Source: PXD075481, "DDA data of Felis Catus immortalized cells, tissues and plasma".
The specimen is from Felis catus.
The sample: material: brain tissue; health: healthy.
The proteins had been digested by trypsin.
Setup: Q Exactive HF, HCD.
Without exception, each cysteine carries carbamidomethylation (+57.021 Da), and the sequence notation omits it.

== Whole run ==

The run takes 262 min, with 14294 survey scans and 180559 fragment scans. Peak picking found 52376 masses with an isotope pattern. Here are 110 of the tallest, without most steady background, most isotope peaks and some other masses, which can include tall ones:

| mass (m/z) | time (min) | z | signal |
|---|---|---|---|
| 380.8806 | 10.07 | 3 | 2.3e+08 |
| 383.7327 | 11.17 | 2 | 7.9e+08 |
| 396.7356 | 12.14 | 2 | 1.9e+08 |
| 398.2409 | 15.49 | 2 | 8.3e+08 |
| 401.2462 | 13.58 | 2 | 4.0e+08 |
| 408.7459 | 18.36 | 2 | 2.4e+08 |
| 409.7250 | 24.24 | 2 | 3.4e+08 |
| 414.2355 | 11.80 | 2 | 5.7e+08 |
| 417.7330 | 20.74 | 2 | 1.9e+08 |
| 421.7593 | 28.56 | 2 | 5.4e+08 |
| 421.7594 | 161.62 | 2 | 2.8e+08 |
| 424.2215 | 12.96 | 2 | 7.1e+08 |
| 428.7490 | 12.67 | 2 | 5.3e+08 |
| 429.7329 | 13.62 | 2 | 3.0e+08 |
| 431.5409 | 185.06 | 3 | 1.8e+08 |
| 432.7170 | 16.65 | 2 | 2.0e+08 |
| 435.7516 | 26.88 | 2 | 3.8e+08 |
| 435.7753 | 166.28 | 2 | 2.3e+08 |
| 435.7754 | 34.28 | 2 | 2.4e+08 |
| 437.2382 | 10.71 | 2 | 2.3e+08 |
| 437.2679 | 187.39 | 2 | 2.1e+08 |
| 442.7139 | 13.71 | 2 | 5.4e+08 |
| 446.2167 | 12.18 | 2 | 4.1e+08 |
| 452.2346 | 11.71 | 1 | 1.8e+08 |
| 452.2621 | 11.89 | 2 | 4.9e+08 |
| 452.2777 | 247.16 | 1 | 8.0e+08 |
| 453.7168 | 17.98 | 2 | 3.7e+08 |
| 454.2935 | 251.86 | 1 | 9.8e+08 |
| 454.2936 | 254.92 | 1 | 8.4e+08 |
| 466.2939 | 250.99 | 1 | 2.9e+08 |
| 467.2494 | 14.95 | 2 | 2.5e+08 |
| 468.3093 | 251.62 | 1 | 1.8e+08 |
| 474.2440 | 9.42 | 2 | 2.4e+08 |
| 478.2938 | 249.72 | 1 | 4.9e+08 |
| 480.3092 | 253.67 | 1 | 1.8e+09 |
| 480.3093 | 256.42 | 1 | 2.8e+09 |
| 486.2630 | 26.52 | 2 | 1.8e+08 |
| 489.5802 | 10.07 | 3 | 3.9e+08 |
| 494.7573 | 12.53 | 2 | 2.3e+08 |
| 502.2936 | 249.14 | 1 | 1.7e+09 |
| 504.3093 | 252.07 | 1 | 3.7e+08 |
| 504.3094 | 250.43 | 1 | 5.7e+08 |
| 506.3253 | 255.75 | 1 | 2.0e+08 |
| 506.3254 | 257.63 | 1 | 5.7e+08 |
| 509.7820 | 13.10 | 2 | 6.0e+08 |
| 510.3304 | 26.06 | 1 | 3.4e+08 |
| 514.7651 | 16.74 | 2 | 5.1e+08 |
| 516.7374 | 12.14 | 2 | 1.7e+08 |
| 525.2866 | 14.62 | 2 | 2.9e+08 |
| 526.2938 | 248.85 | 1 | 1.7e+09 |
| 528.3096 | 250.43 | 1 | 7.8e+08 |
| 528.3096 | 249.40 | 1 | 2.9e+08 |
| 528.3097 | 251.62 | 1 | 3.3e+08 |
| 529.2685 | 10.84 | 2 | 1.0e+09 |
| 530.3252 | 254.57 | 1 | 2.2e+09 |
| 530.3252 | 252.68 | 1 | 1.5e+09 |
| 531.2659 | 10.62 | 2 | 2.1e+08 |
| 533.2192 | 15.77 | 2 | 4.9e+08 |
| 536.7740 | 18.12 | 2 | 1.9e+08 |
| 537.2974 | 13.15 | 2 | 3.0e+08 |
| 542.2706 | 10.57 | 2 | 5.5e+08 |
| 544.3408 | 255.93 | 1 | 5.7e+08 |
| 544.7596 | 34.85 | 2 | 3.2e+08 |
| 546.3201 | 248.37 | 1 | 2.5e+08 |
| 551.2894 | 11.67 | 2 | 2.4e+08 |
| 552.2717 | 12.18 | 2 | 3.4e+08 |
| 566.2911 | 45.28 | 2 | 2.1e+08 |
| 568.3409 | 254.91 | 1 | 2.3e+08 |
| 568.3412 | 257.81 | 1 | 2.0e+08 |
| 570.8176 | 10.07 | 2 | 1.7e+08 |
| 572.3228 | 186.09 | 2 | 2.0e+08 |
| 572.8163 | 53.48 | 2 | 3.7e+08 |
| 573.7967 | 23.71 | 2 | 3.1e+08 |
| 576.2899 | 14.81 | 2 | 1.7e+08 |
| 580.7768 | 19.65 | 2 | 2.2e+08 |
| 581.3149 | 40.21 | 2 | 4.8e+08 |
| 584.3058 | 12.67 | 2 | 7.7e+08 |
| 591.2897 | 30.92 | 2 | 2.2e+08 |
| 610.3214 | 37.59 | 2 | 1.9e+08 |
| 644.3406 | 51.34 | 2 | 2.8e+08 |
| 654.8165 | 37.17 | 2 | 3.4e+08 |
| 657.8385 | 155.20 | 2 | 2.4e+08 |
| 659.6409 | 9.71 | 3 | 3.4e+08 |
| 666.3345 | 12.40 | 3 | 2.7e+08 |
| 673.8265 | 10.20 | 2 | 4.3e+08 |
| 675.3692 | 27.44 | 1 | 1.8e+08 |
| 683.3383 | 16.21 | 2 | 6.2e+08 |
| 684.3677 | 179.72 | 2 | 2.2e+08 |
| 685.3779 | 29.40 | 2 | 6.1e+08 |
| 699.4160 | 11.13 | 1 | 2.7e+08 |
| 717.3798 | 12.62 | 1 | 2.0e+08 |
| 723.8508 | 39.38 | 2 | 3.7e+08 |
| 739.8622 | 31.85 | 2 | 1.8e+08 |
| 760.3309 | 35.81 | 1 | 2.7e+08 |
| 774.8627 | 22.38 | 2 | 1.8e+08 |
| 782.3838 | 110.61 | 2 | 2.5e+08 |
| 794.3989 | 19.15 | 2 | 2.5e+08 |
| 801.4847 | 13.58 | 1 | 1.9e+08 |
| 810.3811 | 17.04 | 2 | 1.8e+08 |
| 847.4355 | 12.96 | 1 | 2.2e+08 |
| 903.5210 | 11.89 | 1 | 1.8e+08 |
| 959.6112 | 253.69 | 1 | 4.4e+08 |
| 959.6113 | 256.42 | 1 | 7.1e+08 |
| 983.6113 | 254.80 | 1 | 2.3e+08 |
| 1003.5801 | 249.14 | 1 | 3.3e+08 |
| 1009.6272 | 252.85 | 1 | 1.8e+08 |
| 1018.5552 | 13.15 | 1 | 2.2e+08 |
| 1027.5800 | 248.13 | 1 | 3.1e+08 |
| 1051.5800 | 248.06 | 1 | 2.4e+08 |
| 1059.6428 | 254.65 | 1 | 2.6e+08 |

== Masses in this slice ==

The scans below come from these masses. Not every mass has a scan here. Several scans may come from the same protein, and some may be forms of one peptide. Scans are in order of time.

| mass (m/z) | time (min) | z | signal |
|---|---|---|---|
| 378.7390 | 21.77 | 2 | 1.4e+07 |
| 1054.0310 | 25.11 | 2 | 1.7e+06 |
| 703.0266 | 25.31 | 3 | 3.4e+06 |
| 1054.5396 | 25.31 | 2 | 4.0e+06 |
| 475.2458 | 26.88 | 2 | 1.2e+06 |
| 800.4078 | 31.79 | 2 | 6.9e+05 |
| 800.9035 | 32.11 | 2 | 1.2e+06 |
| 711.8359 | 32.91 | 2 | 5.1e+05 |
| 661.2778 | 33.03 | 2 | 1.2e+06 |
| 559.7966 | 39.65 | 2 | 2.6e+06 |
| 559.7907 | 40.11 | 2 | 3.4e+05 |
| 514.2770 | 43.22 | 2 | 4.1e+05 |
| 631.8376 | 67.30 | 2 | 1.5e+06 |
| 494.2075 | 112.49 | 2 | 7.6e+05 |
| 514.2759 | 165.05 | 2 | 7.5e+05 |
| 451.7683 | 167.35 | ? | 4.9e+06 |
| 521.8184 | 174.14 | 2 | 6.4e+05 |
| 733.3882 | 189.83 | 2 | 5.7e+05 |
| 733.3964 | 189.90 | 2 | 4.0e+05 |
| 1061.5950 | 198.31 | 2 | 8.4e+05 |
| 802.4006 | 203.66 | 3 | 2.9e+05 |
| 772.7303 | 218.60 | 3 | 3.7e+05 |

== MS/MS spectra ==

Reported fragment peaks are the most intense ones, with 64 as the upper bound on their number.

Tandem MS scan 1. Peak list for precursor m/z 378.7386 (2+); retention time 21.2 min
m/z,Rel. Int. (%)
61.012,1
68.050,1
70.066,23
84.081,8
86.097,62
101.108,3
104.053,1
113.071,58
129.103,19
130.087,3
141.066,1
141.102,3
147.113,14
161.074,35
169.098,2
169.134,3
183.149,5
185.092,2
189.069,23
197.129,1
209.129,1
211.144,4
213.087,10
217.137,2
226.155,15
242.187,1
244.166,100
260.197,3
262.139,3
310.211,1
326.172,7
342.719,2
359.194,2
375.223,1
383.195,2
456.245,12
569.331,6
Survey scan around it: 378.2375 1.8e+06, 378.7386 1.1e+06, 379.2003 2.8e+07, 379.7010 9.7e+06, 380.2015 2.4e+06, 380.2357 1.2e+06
Proposed peptide: KPGVIDK
How sure: 0.45
Not ruled out: IPVADIK at M+1 - 0.10; something unlisted - 0.45
Different peptides fit this precursor.
Identified fragments for the leading candidate:
* 70.066 = imm P
* 84.081 = imm K-NH3
* 86.097 = imm L/I
* 101.108 = a(1)
* 129.103 = y(1)-H2O
* 130.087 = y(1)-NH3
* 147.113 = y(1)
* 209.129 = b(2)-NH3
* 226.155 = b(2)
* 262.139 = y(2)
* 375.223 = y(3)

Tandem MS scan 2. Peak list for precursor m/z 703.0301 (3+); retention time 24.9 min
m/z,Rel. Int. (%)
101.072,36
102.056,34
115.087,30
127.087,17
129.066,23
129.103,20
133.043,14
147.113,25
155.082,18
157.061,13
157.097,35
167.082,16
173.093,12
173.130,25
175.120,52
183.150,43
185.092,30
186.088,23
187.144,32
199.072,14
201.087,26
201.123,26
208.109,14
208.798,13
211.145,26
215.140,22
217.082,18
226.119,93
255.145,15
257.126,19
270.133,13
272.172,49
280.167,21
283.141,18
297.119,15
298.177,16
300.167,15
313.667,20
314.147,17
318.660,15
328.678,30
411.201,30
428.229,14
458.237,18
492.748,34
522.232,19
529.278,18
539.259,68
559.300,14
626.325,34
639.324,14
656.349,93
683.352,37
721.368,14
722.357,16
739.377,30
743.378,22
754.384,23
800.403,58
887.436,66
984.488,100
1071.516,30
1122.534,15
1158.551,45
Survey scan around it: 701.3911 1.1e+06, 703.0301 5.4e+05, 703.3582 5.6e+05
Proposed peptide: LSPQGQQPLSSPSGSPQQQR
How sure: 0.99
Not ruled out: nothing close
Identified fragments:
* 101.072 = imm Q
* 173.130 = a(2)
* 175.120 = y(1)
* 201.123 = b(2)
* 280.167 = b(3)-H2O
* 283.141 = int. PQG
* 298.177 = b(3)
* 314.147 = int. QGQ
* 328.678 = y(5)(2+)
* 411.201 = int. PQGQ
* 492.748 = y(9)(2+)
* 539.259 = int. PQGQQ
* 559.300 = y(4)
* 639.324 = y(5)-NH3
* 656.349 = y(5)
* 721.368 = b(7)-H2O
* 739.377 = b(7)
* 743.378 = y(6)
* 800.403 = y(7)
* 887.436 = y(8)
* 984.488 = y(9)
* 1071.516 = y(10)
* 1158.551 = y(11)

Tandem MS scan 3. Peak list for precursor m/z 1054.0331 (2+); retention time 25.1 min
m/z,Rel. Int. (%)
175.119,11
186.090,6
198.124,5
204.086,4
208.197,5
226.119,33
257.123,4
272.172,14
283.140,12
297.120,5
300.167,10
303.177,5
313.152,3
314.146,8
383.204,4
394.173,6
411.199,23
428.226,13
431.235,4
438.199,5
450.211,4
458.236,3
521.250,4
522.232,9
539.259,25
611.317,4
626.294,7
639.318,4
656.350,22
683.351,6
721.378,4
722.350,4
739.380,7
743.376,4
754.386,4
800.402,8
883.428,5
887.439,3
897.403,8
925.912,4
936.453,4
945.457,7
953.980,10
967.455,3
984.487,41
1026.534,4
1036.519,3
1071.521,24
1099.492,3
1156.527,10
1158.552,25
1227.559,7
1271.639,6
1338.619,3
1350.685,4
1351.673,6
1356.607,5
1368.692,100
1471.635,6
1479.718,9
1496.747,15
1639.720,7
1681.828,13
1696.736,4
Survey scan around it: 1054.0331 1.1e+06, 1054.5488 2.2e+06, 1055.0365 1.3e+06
The same neutral mass as scan 2, at another charge and at about the same time. Recurring here: scan 2's y(1), y(5), y(6), y(7), y(8), y(9), y(10) and y(11).
Proposed peptide: LSPQGQQPLSSPSGSPQQQR
How sure: 0.99
Not ruled out: nothing close
Identified fragments:
* 175.119 = y(1)
* 186.090 = int. QG
* 198.124 = int. PQ-CO
* 226.119 = int. PQ
* 257.123 = int. QQ
* 283.140 = int. PQG
* 303.177 = y(2)
* 313.152 = int. SPQ
* 314.146 = int. QGQ
* 411.199 = int. PQGQ
* 431.235 = y(3)
* 539.259 = int. PQGQQ
* 611.317 = b(6)
* 639.318 = y(5)-NH3
* 656.350 = y(5)
* 722.350 = b(7)-NH3
* 739.380 = b(7)
* 743.376 = y(6)
* 800.402 = y(7)
* 887.439 = y(8)
* 945.457 = y(18)-NH3(2+)
* 953.980 = y(18)(2+)
* 967.455 = y(9)-NH3
* 984.487 = y(9)
* 1071.521 = y(10)
* 1158.552 = y(11)
* 1271.639 = y(12)
* 1350.685 = y(13)-H2O
* 1351.673 = y(13)-NH3
* 1368.692 = y(13)
* 1479.718 = y(14)-NH3
* 1496.747 = y(14)
* 1681.828 = y(16)

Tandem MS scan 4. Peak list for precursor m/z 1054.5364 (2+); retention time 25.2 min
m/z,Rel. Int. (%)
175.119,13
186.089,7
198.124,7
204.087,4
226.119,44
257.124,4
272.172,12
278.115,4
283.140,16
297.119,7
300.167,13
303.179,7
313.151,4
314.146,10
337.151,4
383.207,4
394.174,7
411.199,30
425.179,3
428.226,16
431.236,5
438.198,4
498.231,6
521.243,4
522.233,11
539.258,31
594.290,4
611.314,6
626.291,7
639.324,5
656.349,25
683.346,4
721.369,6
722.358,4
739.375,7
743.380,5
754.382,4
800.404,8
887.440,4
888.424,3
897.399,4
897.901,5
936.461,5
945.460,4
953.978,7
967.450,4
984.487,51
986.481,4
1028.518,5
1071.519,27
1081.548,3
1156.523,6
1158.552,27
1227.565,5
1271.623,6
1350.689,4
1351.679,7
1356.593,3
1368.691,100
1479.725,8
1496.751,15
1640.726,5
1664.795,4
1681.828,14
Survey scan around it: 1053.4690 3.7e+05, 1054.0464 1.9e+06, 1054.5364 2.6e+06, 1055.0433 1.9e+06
Proposed peptide: LSPQGQQPLSSPSGSPQQQR at M+1
How sure: 0.99
Not ruled out: nothing close
Identified fragments:
* 175.119 = y(1)
* 186.089 = int. QG
* 198.124 = int. PQ-CO
* 226.119 = int. PQ
* 257.124 = int. QQ
* 283.140 = int. PQG
* 303.179 = y(2)
* 313.151 = int. SPQ
* 314.146 = int. QGQ
* 411.199 = int. PQGQ
* 431.236 = y(3)
* 539.258 = int. PQGQQ
* 594.290 = b(6)-NH3
* 611.314 = b(6)
* 639.324 = y(5)-NH3
* 656.349 = y(5)
* 721.369 = b(7)-H2O
* 739.375 = b(7)
* 743.380 = y(6)
* 800.404 = y(7)
* 887.440 = y(8)
* 945.460 = y(18)-NH3(2+)
* 953.978 = y(18)(2+)
* 984.487 = y(9)
* 1071.519 = y(10)
* 1158.552 = y(11)
* 1350.689 = y(13)-H2O
* 1368.691 = y(13)
* 1479.725 = y(14)-NH3
* 1496.751 = y(14)
* 1664.795 = y(16)-NH3
* 1681.828 = y(16)

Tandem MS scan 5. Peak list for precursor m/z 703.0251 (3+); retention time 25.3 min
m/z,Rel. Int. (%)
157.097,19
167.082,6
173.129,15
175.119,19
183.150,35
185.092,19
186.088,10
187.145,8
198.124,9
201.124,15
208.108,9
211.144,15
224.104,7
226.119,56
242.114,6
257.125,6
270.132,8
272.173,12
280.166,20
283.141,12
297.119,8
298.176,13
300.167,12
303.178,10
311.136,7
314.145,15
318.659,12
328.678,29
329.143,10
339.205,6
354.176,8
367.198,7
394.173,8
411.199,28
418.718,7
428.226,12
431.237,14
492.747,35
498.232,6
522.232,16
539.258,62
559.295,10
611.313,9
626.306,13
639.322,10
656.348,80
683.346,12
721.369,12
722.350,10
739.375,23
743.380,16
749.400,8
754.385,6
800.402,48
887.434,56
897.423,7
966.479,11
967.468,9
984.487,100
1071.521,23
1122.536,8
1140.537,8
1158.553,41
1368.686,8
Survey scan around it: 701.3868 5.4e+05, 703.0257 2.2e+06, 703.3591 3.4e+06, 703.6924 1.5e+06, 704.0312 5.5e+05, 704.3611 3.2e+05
The same neutral mass as scan 3, in a different charge state and at about the same time. The peaks in common include that scan's y(5), y(6), y(7), y(8), y(9), y(10), y(11) and y(13).
Proposed peptide: LSPQGQQPLSSPSGSPQQQR
How sure: 0.99
Not ruled out: nothing close
Identified fragments:
* 157.097 = int. SP-CO
* 167.082 = int. SP-H2O
* 173.129 = a(2)
* 175.119 = y(1)
* 183.150 = int. PL-CO
* 185.092 = int. SP
* 186.088 = int. QG
* 198.124 = int. PQ-CO
* 201.124 = b(2)
* 211.144 = int. PL
* 224.104 = int. PSG-H2O
* 226.119 = int. PQ
* 242.114 = int. PSG
* 257.125 = int. QQ
* 280.166 = b(3)-H2O
* 283.141 = int. PQG
* 298.176 = b(3)
* 303.178 = y(2)
* 314.145 = int. QGQ
* 328.678 = y(5)(2+)
* 339.205 = int. QPL
* 354.176 = int. QQP
* 411.199 = int. PQGQ
* 431.237 = y(3)
* 492.747 = y(9)(2+)
* 539.258 = int. PQGQQ
* 559.295 = y(4)
* 611.313 = b(6)
* 639.322 = y(5)-NH3
* 656.348 = y(5)
* 721.369 = b(7)-H2O
* 722.350 = b(7)-NH3
* 739.375 = b(7)
* 743.380 = y(6)
* 800.402 = y(7)
* 887.434 = y(8)
* 966.479 = y(9)-H2O
* 967.468 = y(9)-NH3
* 984.487 = y(9)
* 1071.521 = y(10)
* 1140.537 = y(11)-H2O
* 1158.553 = y(11)
* 1368.686 = y(13)

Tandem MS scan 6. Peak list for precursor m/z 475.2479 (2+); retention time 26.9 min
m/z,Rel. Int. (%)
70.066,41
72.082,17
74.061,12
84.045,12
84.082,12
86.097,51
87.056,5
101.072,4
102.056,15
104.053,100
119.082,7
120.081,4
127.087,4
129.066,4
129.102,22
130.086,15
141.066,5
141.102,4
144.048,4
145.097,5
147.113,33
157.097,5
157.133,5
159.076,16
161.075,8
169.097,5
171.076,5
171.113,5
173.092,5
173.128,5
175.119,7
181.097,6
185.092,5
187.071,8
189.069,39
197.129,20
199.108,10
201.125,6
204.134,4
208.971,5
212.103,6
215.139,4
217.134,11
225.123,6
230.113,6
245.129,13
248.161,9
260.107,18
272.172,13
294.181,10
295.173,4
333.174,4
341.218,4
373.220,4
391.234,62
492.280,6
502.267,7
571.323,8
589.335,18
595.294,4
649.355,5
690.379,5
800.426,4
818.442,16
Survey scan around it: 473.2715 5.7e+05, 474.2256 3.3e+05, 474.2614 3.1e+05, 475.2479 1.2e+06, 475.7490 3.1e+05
Proposed peptide: MGATPTPFK
How sure: 0.99
Not ruled out: nothing close
Identified fragments:
* 70.066 = imm P
* 74.061 = imm T
* 84.082 = imm K-NH3
* 101.072 = int. GA-CO
* 104.053 = imm M
* 120.081 = imm F
* 129.066 = int. GA
* 129.102 = y(1)-H2O
* 130.086 = y(1)-NH3
* 145.097 = int. AT-CO
* 147.113 = y(1)
* 161.075 = a(2)
* 171.113 = int. TP-CO
* 173.092 = int. AT
* 181.097 = int. TP-H2O
* 189.069 = b(2)
* 199.108 = int. TP
* 212.103 = int. GAT-H2O
* 217.134 = int. PF-CO
* 230.113 = int. GAT
* 245.129 = int. PF
* 260.107 = b(3)
* 294.181 = y(2)
* 295.173 = y(5)(2+)
* 391.234 = y(3)
* 492.280 = y(4)
* 571.323 = y(5)-H2O
* 589.335 = y(5)
* 690.379 = y(6)
* 800.426 = y(8)-H2O
* 818.442 = y(8)

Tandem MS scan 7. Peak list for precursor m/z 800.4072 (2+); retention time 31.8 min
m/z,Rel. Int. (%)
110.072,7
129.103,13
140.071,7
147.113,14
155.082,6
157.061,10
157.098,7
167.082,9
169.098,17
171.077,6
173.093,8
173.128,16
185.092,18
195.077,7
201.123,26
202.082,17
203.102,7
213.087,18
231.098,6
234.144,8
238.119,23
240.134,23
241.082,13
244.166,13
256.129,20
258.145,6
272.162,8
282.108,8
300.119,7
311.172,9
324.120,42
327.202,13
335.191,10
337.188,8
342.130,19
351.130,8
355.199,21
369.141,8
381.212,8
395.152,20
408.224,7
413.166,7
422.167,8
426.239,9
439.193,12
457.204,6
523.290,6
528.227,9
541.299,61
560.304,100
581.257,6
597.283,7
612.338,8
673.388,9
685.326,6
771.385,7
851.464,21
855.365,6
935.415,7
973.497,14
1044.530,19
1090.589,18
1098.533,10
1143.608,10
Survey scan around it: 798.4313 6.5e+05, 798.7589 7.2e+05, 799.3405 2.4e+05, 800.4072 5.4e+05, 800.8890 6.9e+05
Proposed peptide: SNPSAVAGNEIPGASTK
How sure: 0.99
Not ruled out: nothing close
Identified fragments:
* 129.103 = y(1)-H2O
* 147.113 = y(1)
* 202.082 = b(2)
* 238.119 = int. PSA-H2O
* 240.134 = int. SAV-H2O
* 256.129 = int. PSA
* 258.145 = int. SAV
* 282.108 = b(3)-NH3
* 335.191 = y(3)
* 355.199 = int. PSAV
* 369.141 = b(4)-NH3
* 439.193 = b(5)-H2O
* 457.204 = b(5)
* 560.304 = y(6)
* 673.388 = y(7)
* 973.497 = y(10)
* 1044.530 = y(11)
* 1143.608 = y(12)

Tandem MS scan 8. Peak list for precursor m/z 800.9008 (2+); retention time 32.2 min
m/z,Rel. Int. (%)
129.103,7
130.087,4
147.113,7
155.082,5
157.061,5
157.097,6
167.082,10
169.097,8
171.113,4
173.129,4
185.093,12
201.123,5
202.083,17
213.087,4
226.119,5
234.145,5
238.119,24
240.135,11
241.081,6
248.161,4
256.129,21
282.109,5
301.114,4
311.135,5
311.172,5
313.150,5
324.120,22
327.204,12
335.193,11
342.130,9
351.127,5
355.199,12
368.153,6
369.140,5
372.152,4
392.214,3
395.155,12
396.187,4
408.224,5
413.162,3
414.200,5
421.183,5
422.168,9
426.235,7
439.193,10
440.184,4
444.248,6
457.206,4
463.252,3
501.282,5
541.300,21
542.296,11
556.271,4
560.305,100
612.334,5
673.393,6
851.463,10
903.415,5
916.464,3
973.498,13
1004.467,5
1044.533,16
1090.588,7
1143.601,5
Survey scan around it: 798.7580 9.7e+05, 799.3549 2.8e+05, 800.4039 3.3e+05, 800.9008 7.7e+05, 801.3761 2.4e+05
Proposed peptide: SNPSAVAGNEIPGASTK at M+1
How sure: 0.99
Not ruled out: nothing close
Identified fragments:
* 129.103 = y(1)-H2O
* 130.087 = y(1)-NH3
* 147.113 = y(1)
* 155.082 = int. PG
* 157.097 = int. PS-CO
* 167.082 = int. PS-H2O
* 171.113 = int. AV
* 185.093 = int. PS
* 202.083 = b(2)
* 226.119 = int. PGA
* 238.119 = int. PSA-H2O
* 248.161 = y(2)
* 256.129 = int. PSA
* 282.109 = b(3)-NH3
* 301.114 = int. GNE
* 313.150 = int. PGAS
* 335.193 = y(3)
* 355.199 = int. PSAV
* 368.153 = b(4)-H2O
* 369.140 = b(4)-NH3
* 372.152 = int. AGNE
* 414.200 = int. GNEI
* 426.235 = int. PSAVA
* 439.193 = b(5)-H2O
* 457.206 = b(5)
* 463.252 = y(5)
* 542.296 = y(6)-H2O
* 556.271 = b(6)
* 560.305 = y(6)
* 673.393 = y(7)
* 973.498 = y(10)
* 1044.533 = y(11)
* 1143.601 = y(12)

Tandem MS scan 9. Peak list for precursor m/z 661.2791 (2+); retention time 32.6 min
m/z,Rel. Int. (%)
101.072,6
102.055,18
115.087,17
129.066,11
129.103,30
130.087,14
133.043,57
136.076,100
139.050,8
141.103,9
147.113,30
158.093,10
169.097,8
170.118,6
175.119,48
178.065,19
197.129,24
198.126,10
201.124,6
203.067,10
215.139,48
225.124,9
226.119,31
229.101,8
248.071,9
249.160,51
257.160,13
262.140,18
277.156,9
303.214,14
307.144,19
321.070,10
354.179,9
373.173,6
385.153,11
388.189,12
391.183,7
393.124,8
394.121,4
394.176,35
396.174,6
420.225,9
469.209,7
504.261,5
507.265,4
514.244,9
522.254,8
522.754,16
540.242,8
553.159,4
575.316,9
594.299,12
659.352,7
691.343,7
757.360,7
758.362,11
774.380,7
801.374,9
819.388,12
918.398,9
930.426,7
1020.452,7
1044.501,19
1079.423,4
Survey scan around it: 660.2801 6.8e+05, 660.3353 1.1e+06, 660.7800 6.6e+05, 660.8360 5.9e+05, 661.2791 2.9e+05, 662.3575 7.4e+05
Proposed peptide: SDVDMDAAAEAAR
How sure: 0.90
Not ruled out: nothing close
Identified fragments:
* 102.055 = imm E
* 158.093 = y(1)-NH3
* 175.119 = y(1)
* 203.067 = b(2)
* 659.352 = y(7)
* 757.360 = y(8)-NH3
* 774.380 = y(8)
* 1020.452 = y(10)

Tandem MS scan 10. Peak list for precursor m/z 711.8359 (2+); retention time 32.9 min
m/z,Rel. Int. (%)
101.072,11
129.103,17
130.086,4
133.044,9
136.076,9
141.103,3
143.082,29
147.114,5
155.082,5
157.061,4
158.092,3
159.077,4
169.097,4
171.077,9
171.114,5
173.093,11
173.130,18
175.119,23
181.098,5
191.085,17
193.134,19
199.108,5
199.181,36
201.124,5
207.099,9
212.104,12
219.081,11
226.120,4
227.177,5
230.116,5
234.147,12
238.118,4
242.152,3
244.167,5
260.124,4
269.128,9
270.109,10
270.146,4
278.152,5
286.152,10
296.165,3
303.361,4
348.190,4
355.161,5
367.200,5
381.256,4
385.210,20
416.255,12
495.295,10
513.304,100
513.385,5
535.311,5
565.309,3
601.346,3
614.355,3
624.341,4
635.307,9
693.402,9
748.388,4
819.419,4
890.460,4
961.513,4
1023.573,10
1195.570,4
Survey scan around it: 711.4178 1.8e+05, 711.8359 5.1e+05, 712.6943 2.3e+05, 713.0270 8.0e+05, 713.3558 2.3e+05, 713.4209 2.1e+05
Proposed peptide: SMGDAAAALGTENSK
How sure: 0.90
Not ruled out: nothing close
Identified fragments:
* 129.103 = y(1)-H2O
* 130.086 = y(1)-NH3
* 147.114 = y(1)
* 191.085 = a(2)
* 219.081 = b(2)
* 234.147 = y(2)
* 348.190 = y(3)
* 635.307 = y(6)
* 748.388 = y(7)
* 819.419 = y(8)
* 890.460 = y(9)
* 961.513 = y(10)

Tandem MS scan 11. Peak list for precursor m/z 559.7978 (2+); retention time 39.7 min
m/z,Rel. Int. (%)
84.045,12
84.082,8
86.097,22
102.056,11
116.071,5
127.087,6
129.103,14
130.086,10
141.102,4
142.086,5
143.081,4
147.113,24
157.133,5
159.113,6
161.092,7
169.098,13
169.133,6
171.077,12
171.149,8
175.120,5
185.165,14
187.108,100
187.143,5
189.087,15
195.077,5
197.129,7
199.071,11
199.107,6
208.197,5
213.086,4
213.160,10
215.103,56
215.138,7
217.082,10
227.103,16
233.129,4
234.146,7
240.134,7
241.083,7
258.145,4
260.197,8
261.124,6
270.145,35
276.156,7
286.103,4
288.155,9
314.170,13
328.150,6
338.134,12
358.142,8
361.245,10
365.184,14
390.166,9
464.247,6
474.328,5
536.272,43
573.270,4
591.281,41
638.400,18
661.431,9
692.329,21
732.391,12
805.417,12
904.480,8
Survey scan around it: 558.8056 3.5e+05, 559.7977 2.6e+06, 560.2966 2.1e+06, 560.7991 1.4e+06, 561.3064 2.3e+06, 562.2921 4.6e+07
Proposed peptide: DVVLTPEMSK
How sure: 0.99
Not ruled out: nothing close
Identified fragments:
* 84.045 = imm E-H2O
* 84.082 = imm K-NH3
* 86.097 = imm L/I
* 102.056 = imm E
* 129.103 = y(1)-H2O
* 130.086 = y(1)-NH3
* 147.113 = y(1)
* 185.165 = int. VL-CO
* 187.108 = a(2)
* 187.143 = int. LT-CO
* 197.129 = int. LT-H2O
* 199.107 = int. TP
* 213.160 = int. VL
* 215.103 = b(2)
* 215.138 = int. LT
* 227.103 = int. PE
* 234.146 = y(2)
* 314.170 = b(3)
* 328.150 = int. TPE
* 358.142 = int. PEM
* 365.184 = y(3)
* 573.270 = y(5)-H2O
* 591.281 = y(5)
* 692.329 = y(6)
* 805.417 = y(7)
* 904.480 = y(8)

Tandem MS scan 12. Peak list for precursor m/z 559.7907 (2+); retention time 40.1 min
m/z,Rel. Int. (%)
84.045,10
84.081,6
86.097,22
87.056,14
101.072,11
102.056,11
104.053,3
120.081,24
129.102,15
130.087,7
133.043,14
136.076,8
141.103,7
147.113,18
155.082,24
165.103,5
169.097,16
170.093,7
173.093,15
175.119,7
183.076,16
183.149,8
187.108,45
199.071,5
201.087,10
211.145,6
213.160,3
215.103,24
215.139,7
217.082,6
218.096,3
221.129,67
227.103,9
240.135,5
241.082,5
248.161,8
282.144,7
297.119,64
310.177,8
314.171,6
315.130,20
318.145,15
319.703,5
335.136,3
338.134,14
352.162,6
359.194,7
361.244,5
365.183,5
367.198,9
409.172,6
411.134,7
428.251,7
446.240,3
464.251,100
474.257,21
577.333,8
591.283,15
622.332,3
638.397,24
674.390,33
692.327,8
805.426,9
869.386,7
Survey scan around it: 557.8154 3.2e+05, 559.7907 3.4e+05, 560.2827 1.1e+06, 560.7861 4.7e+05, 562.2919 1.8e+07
Same precursor as scan 11 and at about the same time. The peaks in common include that scan's b(2), b(3), y(1), y(3), y(5) and y(6).
Proposed peptide: DVVLTPEMSK
How sure: 0.99
Not ruled out: nothing close
Identified fragments:
* 84.045 = imm E-H2O
* 84.081 = imm K-NH3
* 86.097 = imm L/I
* 102.056 = imm E
* 104.053 = imm M
* 129.102 = y(1)-H2O
* 130.087 = y(1)-NH3
* 147.113 = y(1)
* 187.108 = a(2)
* 215.103 = b(2)
* 314.171 = b(3)
* 365.183 = y(3)
* 591.283 = y(5)
* 692.327 = y(6)
Probably co-isolated: EANMPLPGYK (2+, m/z 560.28): b(2) 201.087, y(2) 310.177, b(3) 315.130, y(3) 367.198, y(4) 464.251, y(5) 577.333, y(6) 674.390, y(7) 805.426

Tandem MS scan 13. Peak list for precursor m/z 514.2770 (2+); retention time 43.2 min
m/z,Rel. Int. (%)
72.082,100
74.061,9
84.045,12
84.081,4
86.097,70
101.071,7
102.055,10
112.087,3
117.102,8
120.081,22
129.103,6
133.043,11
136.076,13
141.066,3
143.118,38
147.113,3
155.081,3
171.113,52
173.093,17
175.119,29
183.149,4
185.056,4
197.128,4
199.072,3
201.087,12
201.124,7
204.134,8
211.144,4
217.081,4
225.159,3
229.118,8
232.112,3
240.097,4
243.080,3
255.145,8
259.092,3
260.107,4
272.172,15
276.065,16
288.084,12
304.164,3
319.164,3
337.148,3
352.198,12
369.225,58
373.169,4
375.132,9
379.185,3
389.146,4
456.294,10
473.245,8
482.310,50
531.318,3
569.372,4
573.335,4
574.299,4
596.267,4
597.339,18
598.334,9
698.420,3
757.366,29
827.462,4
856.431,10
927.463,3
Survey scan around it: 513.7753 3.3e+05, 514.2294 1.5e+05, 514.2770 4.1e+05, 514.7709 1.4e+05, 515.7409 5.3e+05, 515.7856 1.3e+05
Proposed peptide: AEEELALPR
How sure: 0.90
Not ruled out: nothing close
Identified fragments:
* 84.045 = imm E-H2O
* 86.097 = imm L/I
* 102.055 = imm E
* 112.087 = imm R-NH3
* 173.093 = a(2)
* 175.119 = y(1)
* 201.087 = b(2)
* 255.145 = y(2)-NH3
* 272.172 = y(2)
* 456.294 = y(4)
* 569.372 = y(5)
* 698.420 = y(6)
* 827.462 = y(7)

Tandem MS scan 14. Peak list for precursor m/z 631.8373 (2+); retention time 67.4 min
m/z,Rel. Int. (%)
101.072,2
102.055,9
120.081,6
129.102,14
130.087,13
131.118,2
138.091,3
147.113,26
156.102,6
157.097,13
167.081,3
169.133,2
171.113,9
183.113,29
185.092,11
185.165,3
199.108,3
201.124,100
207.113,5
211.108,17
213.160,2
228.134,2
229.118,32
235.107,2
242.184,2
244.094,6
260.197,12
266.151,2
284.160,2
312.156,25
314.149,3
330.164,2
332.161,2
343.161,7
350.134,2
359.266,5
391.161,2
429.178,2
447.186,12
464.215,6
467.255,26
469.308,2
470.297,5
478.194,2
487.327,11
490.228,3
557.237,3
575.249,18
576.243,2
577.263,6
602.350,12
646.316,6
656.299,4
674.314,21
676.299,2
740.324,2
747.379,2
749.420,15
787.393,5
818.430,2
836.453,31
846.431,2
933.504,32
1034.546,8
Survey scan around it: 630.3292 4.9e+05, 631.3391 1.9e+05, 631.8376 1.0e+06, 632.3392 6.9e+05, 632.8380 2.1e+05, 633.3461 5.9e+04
Proposed peptide: EVTPSFDQVIK
How sure: 0.99
Not ruled out: nothing close
Identified fragments:
* 101.072 = imm Q
* 102.055 = a(1)
* 120.081 = imm F
* 129.102 = y(1)-H2O
* 130.087 = y(1)-NH3
* 147.113 = y(1)
* 157.097 = int. PS-CO
* 167.081 = int. PS-H2O
* 171.113 = int. TP-CO
* 185.092 = int. PS
* 185.165 = int. VI-CO
* 199.108 = int. TP
* 201.124 = a(2)
* 207.113 = int. SF-CO
* 211.108 = b(2)-H2O
* 213.160 = int. VI
* 228.134 = int. QV
* 229.118 = b(2)
* 235.107 = int. SF
* 242.184 = y(2)-H2O
* 244.094 = int. DQ
* 260.197 = y(2)
* 312.156 = b(3)-H2O
* 314.149 = int. PSF-H2O
* 330.164 = b(3)
* 332.161 = int. PSF
* 343.161 = int. DQV
* 350.134 = int. SFD
* 359.266 = y(3)
* 391.161 = int. FDQ
* 447.186 = int. PSFD
* 467.255 = y(8)(2+)
* 470.297 = y(4)-NH3
* 478.194 = int. SFDQ
* 487.327 = y(4)
* 490.228 = int. FDQV
* 575.249 = int. PSFDQ
* 602.350 = y(5)
* 674.314 = int. PSFDQV
* 749.420 = y(6)
* 836.453 = y(7)
* 933.504 = y(8)
* 1034.546 = y(9)

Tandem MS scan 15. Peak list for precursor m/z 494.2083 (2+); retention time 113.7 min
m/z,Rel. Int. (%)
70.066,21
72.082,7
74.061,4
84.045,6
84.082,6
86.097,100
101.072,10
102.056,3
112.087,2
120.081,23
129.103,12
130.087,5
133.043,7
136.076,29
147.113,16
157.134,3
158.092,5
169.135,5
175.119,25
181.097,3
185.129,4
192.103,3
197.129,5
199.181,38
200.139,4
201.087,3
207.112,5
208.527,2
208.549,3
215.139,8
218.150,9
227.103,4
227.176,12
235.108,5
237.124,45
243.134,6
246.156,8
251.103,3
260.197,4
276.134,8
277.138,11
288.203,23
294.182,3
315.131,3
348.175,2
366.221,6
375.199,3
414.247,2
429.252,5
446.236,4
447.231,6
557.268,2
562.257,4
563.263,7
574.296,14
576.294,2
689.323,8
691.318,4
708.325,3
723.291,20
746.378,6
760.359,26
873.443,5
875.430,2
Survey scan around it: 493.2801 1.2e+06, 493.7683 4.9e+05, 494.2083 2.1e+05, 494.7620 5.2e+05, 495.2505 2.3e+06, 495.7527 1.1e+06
Proposed peptide: TYCCDLR
How sure: 0.98
Not ruled out: nothing close
Identified fragments:
* 74.061 = a(1)
* 86.097 = imm L/I
* 112.087 = imm R-NH3
* 133.043 = imm C(cam)
* 136.076 = imm Y
* 158.092 = y(1)-NH3
* 175.119 = y(1)
* 237.124 = a(2)
* 288.203 = y(2)
* 563.263 = y(4)
* 723.291 = y(5)
Probably co-isolated: LLADQAEAR (2+, m/z 493.76): b(2) 227.176, y(2) 246.156, y(3) 375.199, y(4) 446.236, y(5) 574.296, y(6) 689.323, y(7) 760.359, y(8) 873.443

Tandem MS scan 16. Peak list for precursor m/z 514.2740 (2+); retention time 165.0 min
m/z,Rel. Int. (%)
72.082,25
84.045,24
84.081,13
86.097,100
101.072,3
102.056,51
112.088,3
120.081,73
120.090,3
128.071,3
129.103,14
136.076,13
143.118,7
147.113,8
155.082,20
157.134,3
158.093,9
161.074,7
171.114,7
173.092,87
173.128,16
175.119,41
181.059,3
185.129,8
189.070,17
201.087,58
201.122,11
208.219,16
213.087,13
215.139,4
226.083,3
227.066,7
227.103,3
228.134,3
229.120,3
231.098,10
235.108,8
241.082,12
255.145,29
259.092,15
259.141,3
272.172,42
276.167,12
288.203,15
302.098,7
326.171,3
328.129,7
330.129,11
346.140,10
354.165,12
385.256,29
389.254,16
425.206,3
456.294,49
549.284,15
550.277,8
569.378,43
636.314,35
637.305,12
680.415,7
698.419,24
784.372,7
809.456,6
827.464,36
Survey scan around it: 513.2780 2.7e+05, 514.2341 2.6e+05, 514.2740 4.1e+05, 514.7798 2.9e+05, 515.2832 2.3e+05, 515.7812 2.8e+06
Same precursor as scan 13, but 122 min later. The peaks in common include scan 13's b(2), y(1), y(2), y(4), y(5), y(6) and y(7).
Proposed peptide: AEEELALPR
How sure: 0.99
Not ruled out: nothing close
Identified fragments:
* 84.045 = imm E-H2O
* 86.097 = imm L/I
* 102.056 = imm E
* 112.088 = imm R-NH3
* 157.134 = int. LA-CO
* 158.093 = y(1)-NH3
* 173.092 = a(2)
* 175.119 = y(1)
* 185.129 = int. LA
* 201.087 = b(2)
* 231.098 = int. EE-CO
* 241.082 = int. EE-H2O
* 255.145 = y(2)-NH3
* 259.092 = int. EE
* 272.172 = y(2)
* 330.129 = b(3)
* 385.256 = y(3)
* 456.294 = y(4)
* 569.378 = y(5)
* 680.415 = y(6)-H2O
* 698.419 = y(6)
* 809.456 = y(7)-H2O
* 827.464 = y(7)

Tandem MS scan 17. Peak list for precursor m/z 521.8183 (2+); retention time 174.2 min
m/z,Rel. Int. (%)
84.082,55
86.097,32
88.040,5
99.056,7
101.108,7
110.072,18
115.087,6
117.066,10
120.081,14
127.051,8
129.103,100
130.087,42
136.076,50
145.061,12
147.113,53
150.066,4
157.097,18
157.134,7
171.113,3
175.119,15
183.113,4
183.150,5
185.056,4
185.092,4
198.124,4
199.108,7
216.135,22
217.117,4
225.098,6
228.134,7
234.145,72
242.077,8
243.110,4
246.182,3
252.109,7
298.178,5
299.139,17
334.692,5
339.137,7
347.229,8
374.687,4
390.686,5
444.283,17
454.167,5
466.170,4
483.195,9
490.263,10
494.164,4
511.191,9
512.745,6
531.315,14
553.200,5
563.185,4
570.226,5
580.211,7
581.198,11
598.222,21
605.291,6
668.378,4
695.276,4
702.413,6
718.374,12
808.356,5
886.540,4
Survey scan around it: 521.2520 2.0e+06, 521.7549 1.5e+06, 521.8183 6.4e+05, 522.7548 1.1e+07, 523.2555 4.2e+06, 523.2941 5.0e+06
Proposed peptide: GVALNQLSLK
How sure: 0.95
Not ruled out: nothing close
Identified fragments:
* 84.082 = imm K-NH3
* 86.097 = imm L/I
* 101.108 = imm K
* 129.103 = a(2)
* 130.087 = y(1)-NH3
* 147.113 = y(1)
* 157.097 = b(2)
* 228.134 = b(3)
* 347.229 = y(3)
* 702.413 = y(6)
* 886.540 = y(8)
Probably co-isolated: GSDNHSPISK (2+, m/z 521.25): b(2) 145.061, y(2) 234.145, y(4) 444.283, b(5) 511.191, y(5) 531.315, b(6) 598.222, y(6) 668.378, b(7) 695.276, b(8) 808.356

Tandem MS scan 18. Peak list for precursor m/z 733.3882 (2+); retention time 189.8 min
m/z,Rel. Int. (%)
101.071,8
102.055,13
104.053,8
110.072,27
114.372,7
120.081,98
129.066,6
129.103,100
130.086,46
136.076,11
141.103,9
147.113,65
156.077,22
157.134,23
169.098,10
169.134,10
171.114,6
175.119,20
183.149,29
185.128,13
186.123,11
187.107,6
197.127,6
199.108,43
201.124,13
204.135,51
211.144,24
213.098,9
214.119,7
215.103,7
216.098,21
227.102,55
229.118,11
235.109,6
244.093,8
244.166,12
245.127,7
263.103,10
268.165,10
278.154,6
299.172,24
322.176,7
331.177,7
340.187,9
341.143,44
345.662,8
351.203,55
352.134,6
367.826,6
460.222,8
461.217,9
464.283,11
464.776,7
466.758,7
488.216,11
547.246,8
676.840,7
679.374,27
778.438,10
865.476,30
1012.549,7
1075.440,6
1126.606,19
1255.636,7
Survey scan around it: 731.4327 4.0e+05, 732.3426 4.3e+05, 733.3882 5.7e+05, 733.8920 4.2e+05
Proposed peptide: LPENFSVSQIFGK
How sure: 0.99
Not ruled out: nothing close
Identified fragments:
* 101.071 = imm Q
* 102.055 = imm E
* 120.081 = imm F
* 129.103 = y(1)-H2O
* 130.086 = y(1)-NH3
* 147.113 = y(1)
* 183.149 = a(2)
* 186.123 = y(2)-H2O
* 187.107 = y(2)-NH3
* 199.108 = int. PE-CO
* 204.135 = y(2)
* 211.144 = b(2)
* 216.098 = int. SQ
* 227.102 = int. PE
* 235.109 = int. FS
* 244.093 = int. EN
* 322.176 = b(3)-H2O
* 340.187 = b(3)
* 341.143 = int. PEN
* 351.203 = y(3)
* 464.283 = y(4)
* 488.216 = int. PENF
* 676.840 = y(12)(2+)
* 679.374 = y(6)
* 778.438 = y(7)
* 865.476 = y(8)
* 1012.549 = y(9)
* 1126.606 = y(10)
* 1255.636 = y(11)

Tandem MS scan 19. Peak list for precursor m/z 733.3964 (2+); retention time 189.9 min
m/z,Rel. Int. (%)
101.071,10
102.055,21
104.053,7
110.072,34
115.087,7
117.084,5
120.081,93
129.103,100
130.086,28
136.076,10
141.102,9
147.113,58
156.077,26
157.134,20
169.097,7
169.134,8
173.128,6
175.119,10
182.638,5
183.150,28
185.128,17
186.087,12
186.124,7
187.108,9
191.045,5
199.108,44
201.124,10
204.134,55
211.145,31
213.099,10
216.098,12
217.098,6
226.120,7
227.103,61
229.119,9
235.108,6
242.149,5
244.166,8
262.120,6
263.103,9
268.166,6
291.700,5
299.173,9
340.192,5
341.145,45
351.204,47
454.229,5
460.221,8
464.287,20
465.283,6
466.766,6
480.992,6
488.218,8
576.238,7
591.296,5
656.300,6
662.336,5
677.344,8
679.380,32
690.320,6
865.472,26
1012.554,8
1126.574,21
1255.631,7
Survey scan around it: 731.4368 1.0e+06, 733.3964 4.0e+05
The same precursor as scan 18 and at about the same time. Shared peaks include that scan's y(1), y(2), y(3), y(4), y(6), y(8), y(9) and y(11).
Proposed peptide: LPENFSVSQIFGK
How sure: 0.99
Not ruled out: nothing close
Identified fragments:
* 101.071 = imm Q
* 102.055 = imm E
* 120.081 = imm F
* 129.103 = y(1)-H2O
* 130.086 = y(1)-NH3
* 147.113 = y(1)
* 183.150 = a(2)
* 186.124 = y(2)-H2O
* 187.108 = y(2)-NH3
* 199.108 = int. PE-CO
* 204.134 = y(2)
* 211.145 = b(2)
* 216.098 = int. SQ
* 217.098 = int. FS-H2O
* 227.103 = int. PE
* 235.108 = int. FS
* 242.149 = int. QI
* 262.120 = int. NF
* 340.192 = b(3)
* 341.145 = int. PEN
* 351.204 = y(3)
* 454.229 = b(4)
* 464.287 = y(4)
* 488.218 = int. PENF
* 679.380 = y(6)
* 865.472 = y(8)
* 1012.554 = y(9)
* 1126.574 = y(10)
* 1255.631 = y(11)

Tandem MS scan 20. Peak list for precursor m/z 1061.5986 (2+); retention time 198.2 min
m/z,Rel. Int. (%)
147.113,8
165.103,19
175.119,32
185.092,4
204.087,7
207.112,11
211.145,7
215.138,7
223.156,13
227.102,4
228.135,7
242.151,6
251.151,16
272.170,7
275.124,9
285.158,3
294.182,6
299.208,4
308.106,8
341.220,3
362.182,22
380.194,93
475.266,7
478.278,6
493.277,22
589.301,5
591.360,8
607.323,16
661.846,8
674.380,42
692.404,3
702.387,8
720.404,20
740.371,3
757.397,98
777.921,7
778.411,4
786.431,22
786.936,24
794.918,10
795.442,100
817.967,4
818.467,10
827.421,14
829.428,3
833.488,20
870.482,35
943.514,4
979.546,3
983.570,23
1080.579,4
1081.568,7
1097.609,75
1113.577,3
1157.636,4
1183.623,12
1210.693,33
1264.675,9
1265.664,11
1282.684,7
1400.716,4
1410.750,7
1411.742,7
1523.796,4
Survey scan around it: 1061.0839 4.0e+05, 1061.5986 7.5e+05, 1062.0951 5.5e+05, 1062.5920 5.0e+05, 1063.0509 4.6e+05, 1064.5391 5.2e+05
Proposed peptide: VTGVQLLQVATALPIACNPR at M+1
How sure: 0.40
Not ruled out: VTGVQ(deam)LLQVATALPIACNPR - 0.05; something unlisted - 0.55
Either deamidation, or the instrument picked a heavier isotope.
Identified fragments for the leading candidate:
* 175.119 = y(1)
* 272.170 = y(2)
* 827.421 = y(7)
* 1183.623 = y(11)
* 1264.675 = y(12)-H2O
* 1265.664 = y(12)-NH3
* 1282.684 = y(12)
* 1410.750 = y(13)
* 1411.742 = y(13) isotope

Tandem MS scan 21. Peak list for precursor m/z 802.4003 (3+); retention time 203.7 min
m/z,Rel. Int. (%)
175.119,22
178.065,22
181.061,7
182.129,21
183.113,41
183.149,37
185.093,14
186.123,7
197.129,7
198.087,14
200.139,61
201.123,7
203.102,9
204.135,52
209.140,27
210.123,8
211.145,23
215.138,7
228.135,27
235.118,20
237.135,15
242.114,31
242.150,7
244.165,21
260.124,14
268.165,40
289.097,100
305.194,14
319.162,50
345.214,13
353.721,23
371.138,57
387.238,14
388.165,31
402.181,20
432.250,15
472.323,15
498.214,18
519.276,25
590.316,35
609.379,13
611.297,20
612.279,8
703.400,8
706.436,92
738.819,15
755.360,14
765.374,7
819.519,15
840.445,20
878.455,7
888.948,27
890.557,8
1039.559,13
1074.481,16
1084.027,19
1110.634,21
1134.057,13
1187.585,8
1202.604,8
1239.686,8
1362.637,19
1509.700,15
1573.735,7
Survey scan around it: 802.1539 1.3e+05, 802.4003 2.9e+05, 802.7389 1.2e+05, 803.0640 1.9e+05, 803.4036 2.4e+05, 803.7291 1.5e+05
Proposed peptide: QVCQLPGLFCYAQHIASIDGK
How sure: 0.99
Not ruled out: nothing close
Identified fragments:
* 186.123 = y(2)-H2O
* 200.139 = a(2)
* 204.135 = y(2)
* 210.123 = b(2)-H2O
* 228.135 = b(2)
* 268.165 = int. LPG
* 319.162 = y(3)
* 371.138 = b(3)-NH3
* 388.165 = b(3)
* 402.181 = int. CQL
* 432.250 = y(4)
* 498.214 = b(4)-H2O
* 519.276 = y(5)
* 590.316 = y(6)
* 611.297 = b(5)-H2O
* 612.279 = b(5)-NH3
* 703.400 = y(7)
* 755.360 = y(13)(2+)
* 765.374 = b(7)-H2O
* 840.445 = y(8)
* 878.455 = b(8)-H2O
* 888.948 = y(16)(2+)
* 1039.559 = y(10)
* 1202.604 = y(11)
* 1362.637 = y(12)
* 1509.700 = y(13)

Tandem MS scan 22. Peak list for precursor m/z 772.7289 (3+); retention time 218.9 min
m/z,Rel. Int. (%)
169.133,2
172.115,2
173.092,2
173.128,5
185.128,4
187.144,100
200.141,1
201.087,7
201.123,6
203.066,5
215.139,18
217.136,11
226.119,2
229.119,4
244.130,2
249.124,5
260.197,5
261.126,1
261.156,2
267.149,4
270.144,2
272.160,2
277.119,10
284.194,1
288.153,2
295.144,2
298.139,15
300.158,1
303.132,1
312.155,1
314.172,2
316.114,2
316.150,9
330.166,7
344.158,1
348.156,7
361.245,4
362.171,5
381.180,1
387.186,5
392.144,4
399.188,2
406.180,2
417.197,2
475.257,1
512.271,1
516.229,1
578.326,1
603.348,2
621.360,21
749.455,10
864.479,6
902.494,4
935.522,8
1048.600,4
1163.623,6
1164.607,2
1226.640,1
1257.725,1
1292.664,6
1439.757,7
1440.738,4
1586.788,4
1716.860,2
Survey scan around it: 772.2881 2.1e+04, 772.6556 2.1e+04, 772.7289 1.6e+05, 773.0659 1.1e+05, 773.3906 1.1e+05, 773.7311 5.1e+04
Proposed peptide: TLDSLAEFFEDLADKPYTLK
How sure: 0.99
Not ruled out: nothing close
Identified fragments:
* 173.092 = int. AE-CO
* 173.128 = int. SL-CO
* 185.128 = int. LA
* 187.144 = a(2)
* 201.087 = int. AE
* 201.123 = int. SL
* 203.066 = int. DS
* 215.139 = b(2)
* 229.119 = int. LD
* 244.130 = int. DK
* 249.124 = int. EF-CO
* 260.197 = y(2)
* 267.149 = int. FF-CO
* 272.160 = int. SLA
* 277.119 = int. EF
* 295.144 = int. FF
* 298.139 = int. LDS-H2O
* 300.158 = int. DLA
* 312.155 = b(3)-H2O
* 314.172 = int. LAE
* 316.150 = int. LDS
* 330.166 = b(3)
* 344.158 = int. PYT-H2O
* 348.156 = int. AEF
* 361.245 = y(3)
* 362.171 = int. PYT
* 387.186 = int. DSLA
* 392.144 = int. FED
* 399.188 = b(4)-H2O
* 417.197 = b(4)
* 475.257 = int. PYTL
* 512.271 = b(5)-H2O
* 603.348 = y(5)-H2O
* 621.360 = y(5)
* 749.455 = y(6)
* 864.479 = y(7)
* 935.522 = y(8)
* 1048.600 = y(9)
* 1163.623 = y(10)
* 1292.664 = y(11)
* 1439.757 = y(12)
* 1586.788 = y(13)

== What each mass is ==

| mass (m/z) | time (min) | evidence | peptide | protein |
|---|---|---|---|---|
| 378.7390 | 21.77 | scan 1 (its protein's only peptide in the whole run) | KPGVIDK (only a guess) | NUP93, if the peptide is right (rests on one peptide) |
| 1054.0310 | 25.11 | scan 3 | LSPQGQQPLSSPSGSPQQQR | SYN3 |
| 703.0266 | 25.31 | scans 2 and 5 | LSPQGQQPLSSPSGSPQQQR | SYN3 |
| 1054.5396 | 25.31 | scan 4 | LSPQGQQPLSSPSGSPQQQR at M+1 | SYN3 |
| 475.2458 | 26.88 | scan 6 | MGATPTPFK | TJP2 |
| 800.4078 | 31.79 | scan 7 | SNPSAVAGNEIPGASTK | TJP2 |
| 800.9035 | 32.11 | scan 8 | SNPSAVAGNEIPGASTK at M+1 | TJP2 |
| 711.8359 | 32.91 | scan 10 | SMGDAAAALGTENSK | TJP2 |
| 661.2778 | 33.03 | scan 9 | SDVDMDAAAEAAR | ARHGEF11 |
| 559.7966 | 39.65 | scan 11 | DVVLTPEMSK | EPHX2 |
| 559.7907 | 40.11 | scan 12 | DVVLTPEMSK | EPHX2 |
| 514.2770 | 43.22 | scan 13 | AEEELALPR | EPHX2 |
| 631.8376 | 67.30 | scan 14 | EVTPSFDQVIK | MTCH2 |
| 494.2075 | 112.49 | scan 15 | TYCCDLR | MTCH2 |
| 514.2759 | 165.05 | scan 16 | AEEELALPR | EPHX2 |
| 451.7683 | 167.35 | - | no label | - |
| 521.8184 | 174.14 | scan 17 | GVALNQLSLK | ASL |
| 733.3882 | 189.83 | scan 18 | LPENFSVSQIFGK | EPHX2 |
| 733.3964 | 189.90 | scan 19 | LPENFSVSQIFGK | EPHX2 |
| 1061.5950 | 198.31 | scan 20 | VTGVQLLQVATALPIACNPR at M+1 (only a guess) | EPHX2, if the peptide is right |
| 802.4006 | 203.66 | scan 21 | QVCQLPGLFCYAQHIASIDGK | MTCH2 |
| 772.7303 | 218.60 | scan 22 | TLDSLAEFFEDLADKPYTLK | TJP2 |

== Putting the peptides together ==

- Scans 6, 7, 8, 10 and 22: 4 peptides of Tight junction protein 2 (TJP2, A0ABI7ZKL8). These scans cover residues 27-46, 548-571 and 1113-1129 of its 1286 residues.
- Scans 11, 12, 13, 16, 18 and 19: 3 peptides of AB hydrolase-1 domain-containing protein (EPHX2, A0ABI7ZL20). These scans cover residues 26-34, 82-94 and 495-504 of its 554 residues. Scan 20 may belong here too.
- Scans 14, 15 and 21: 3 peptides of Mitochondrial carrier 2 (MTCH2, A0ABI7YAP6). These scans cover residues 47-67, 112-122 and 294-300 of its 303 residues.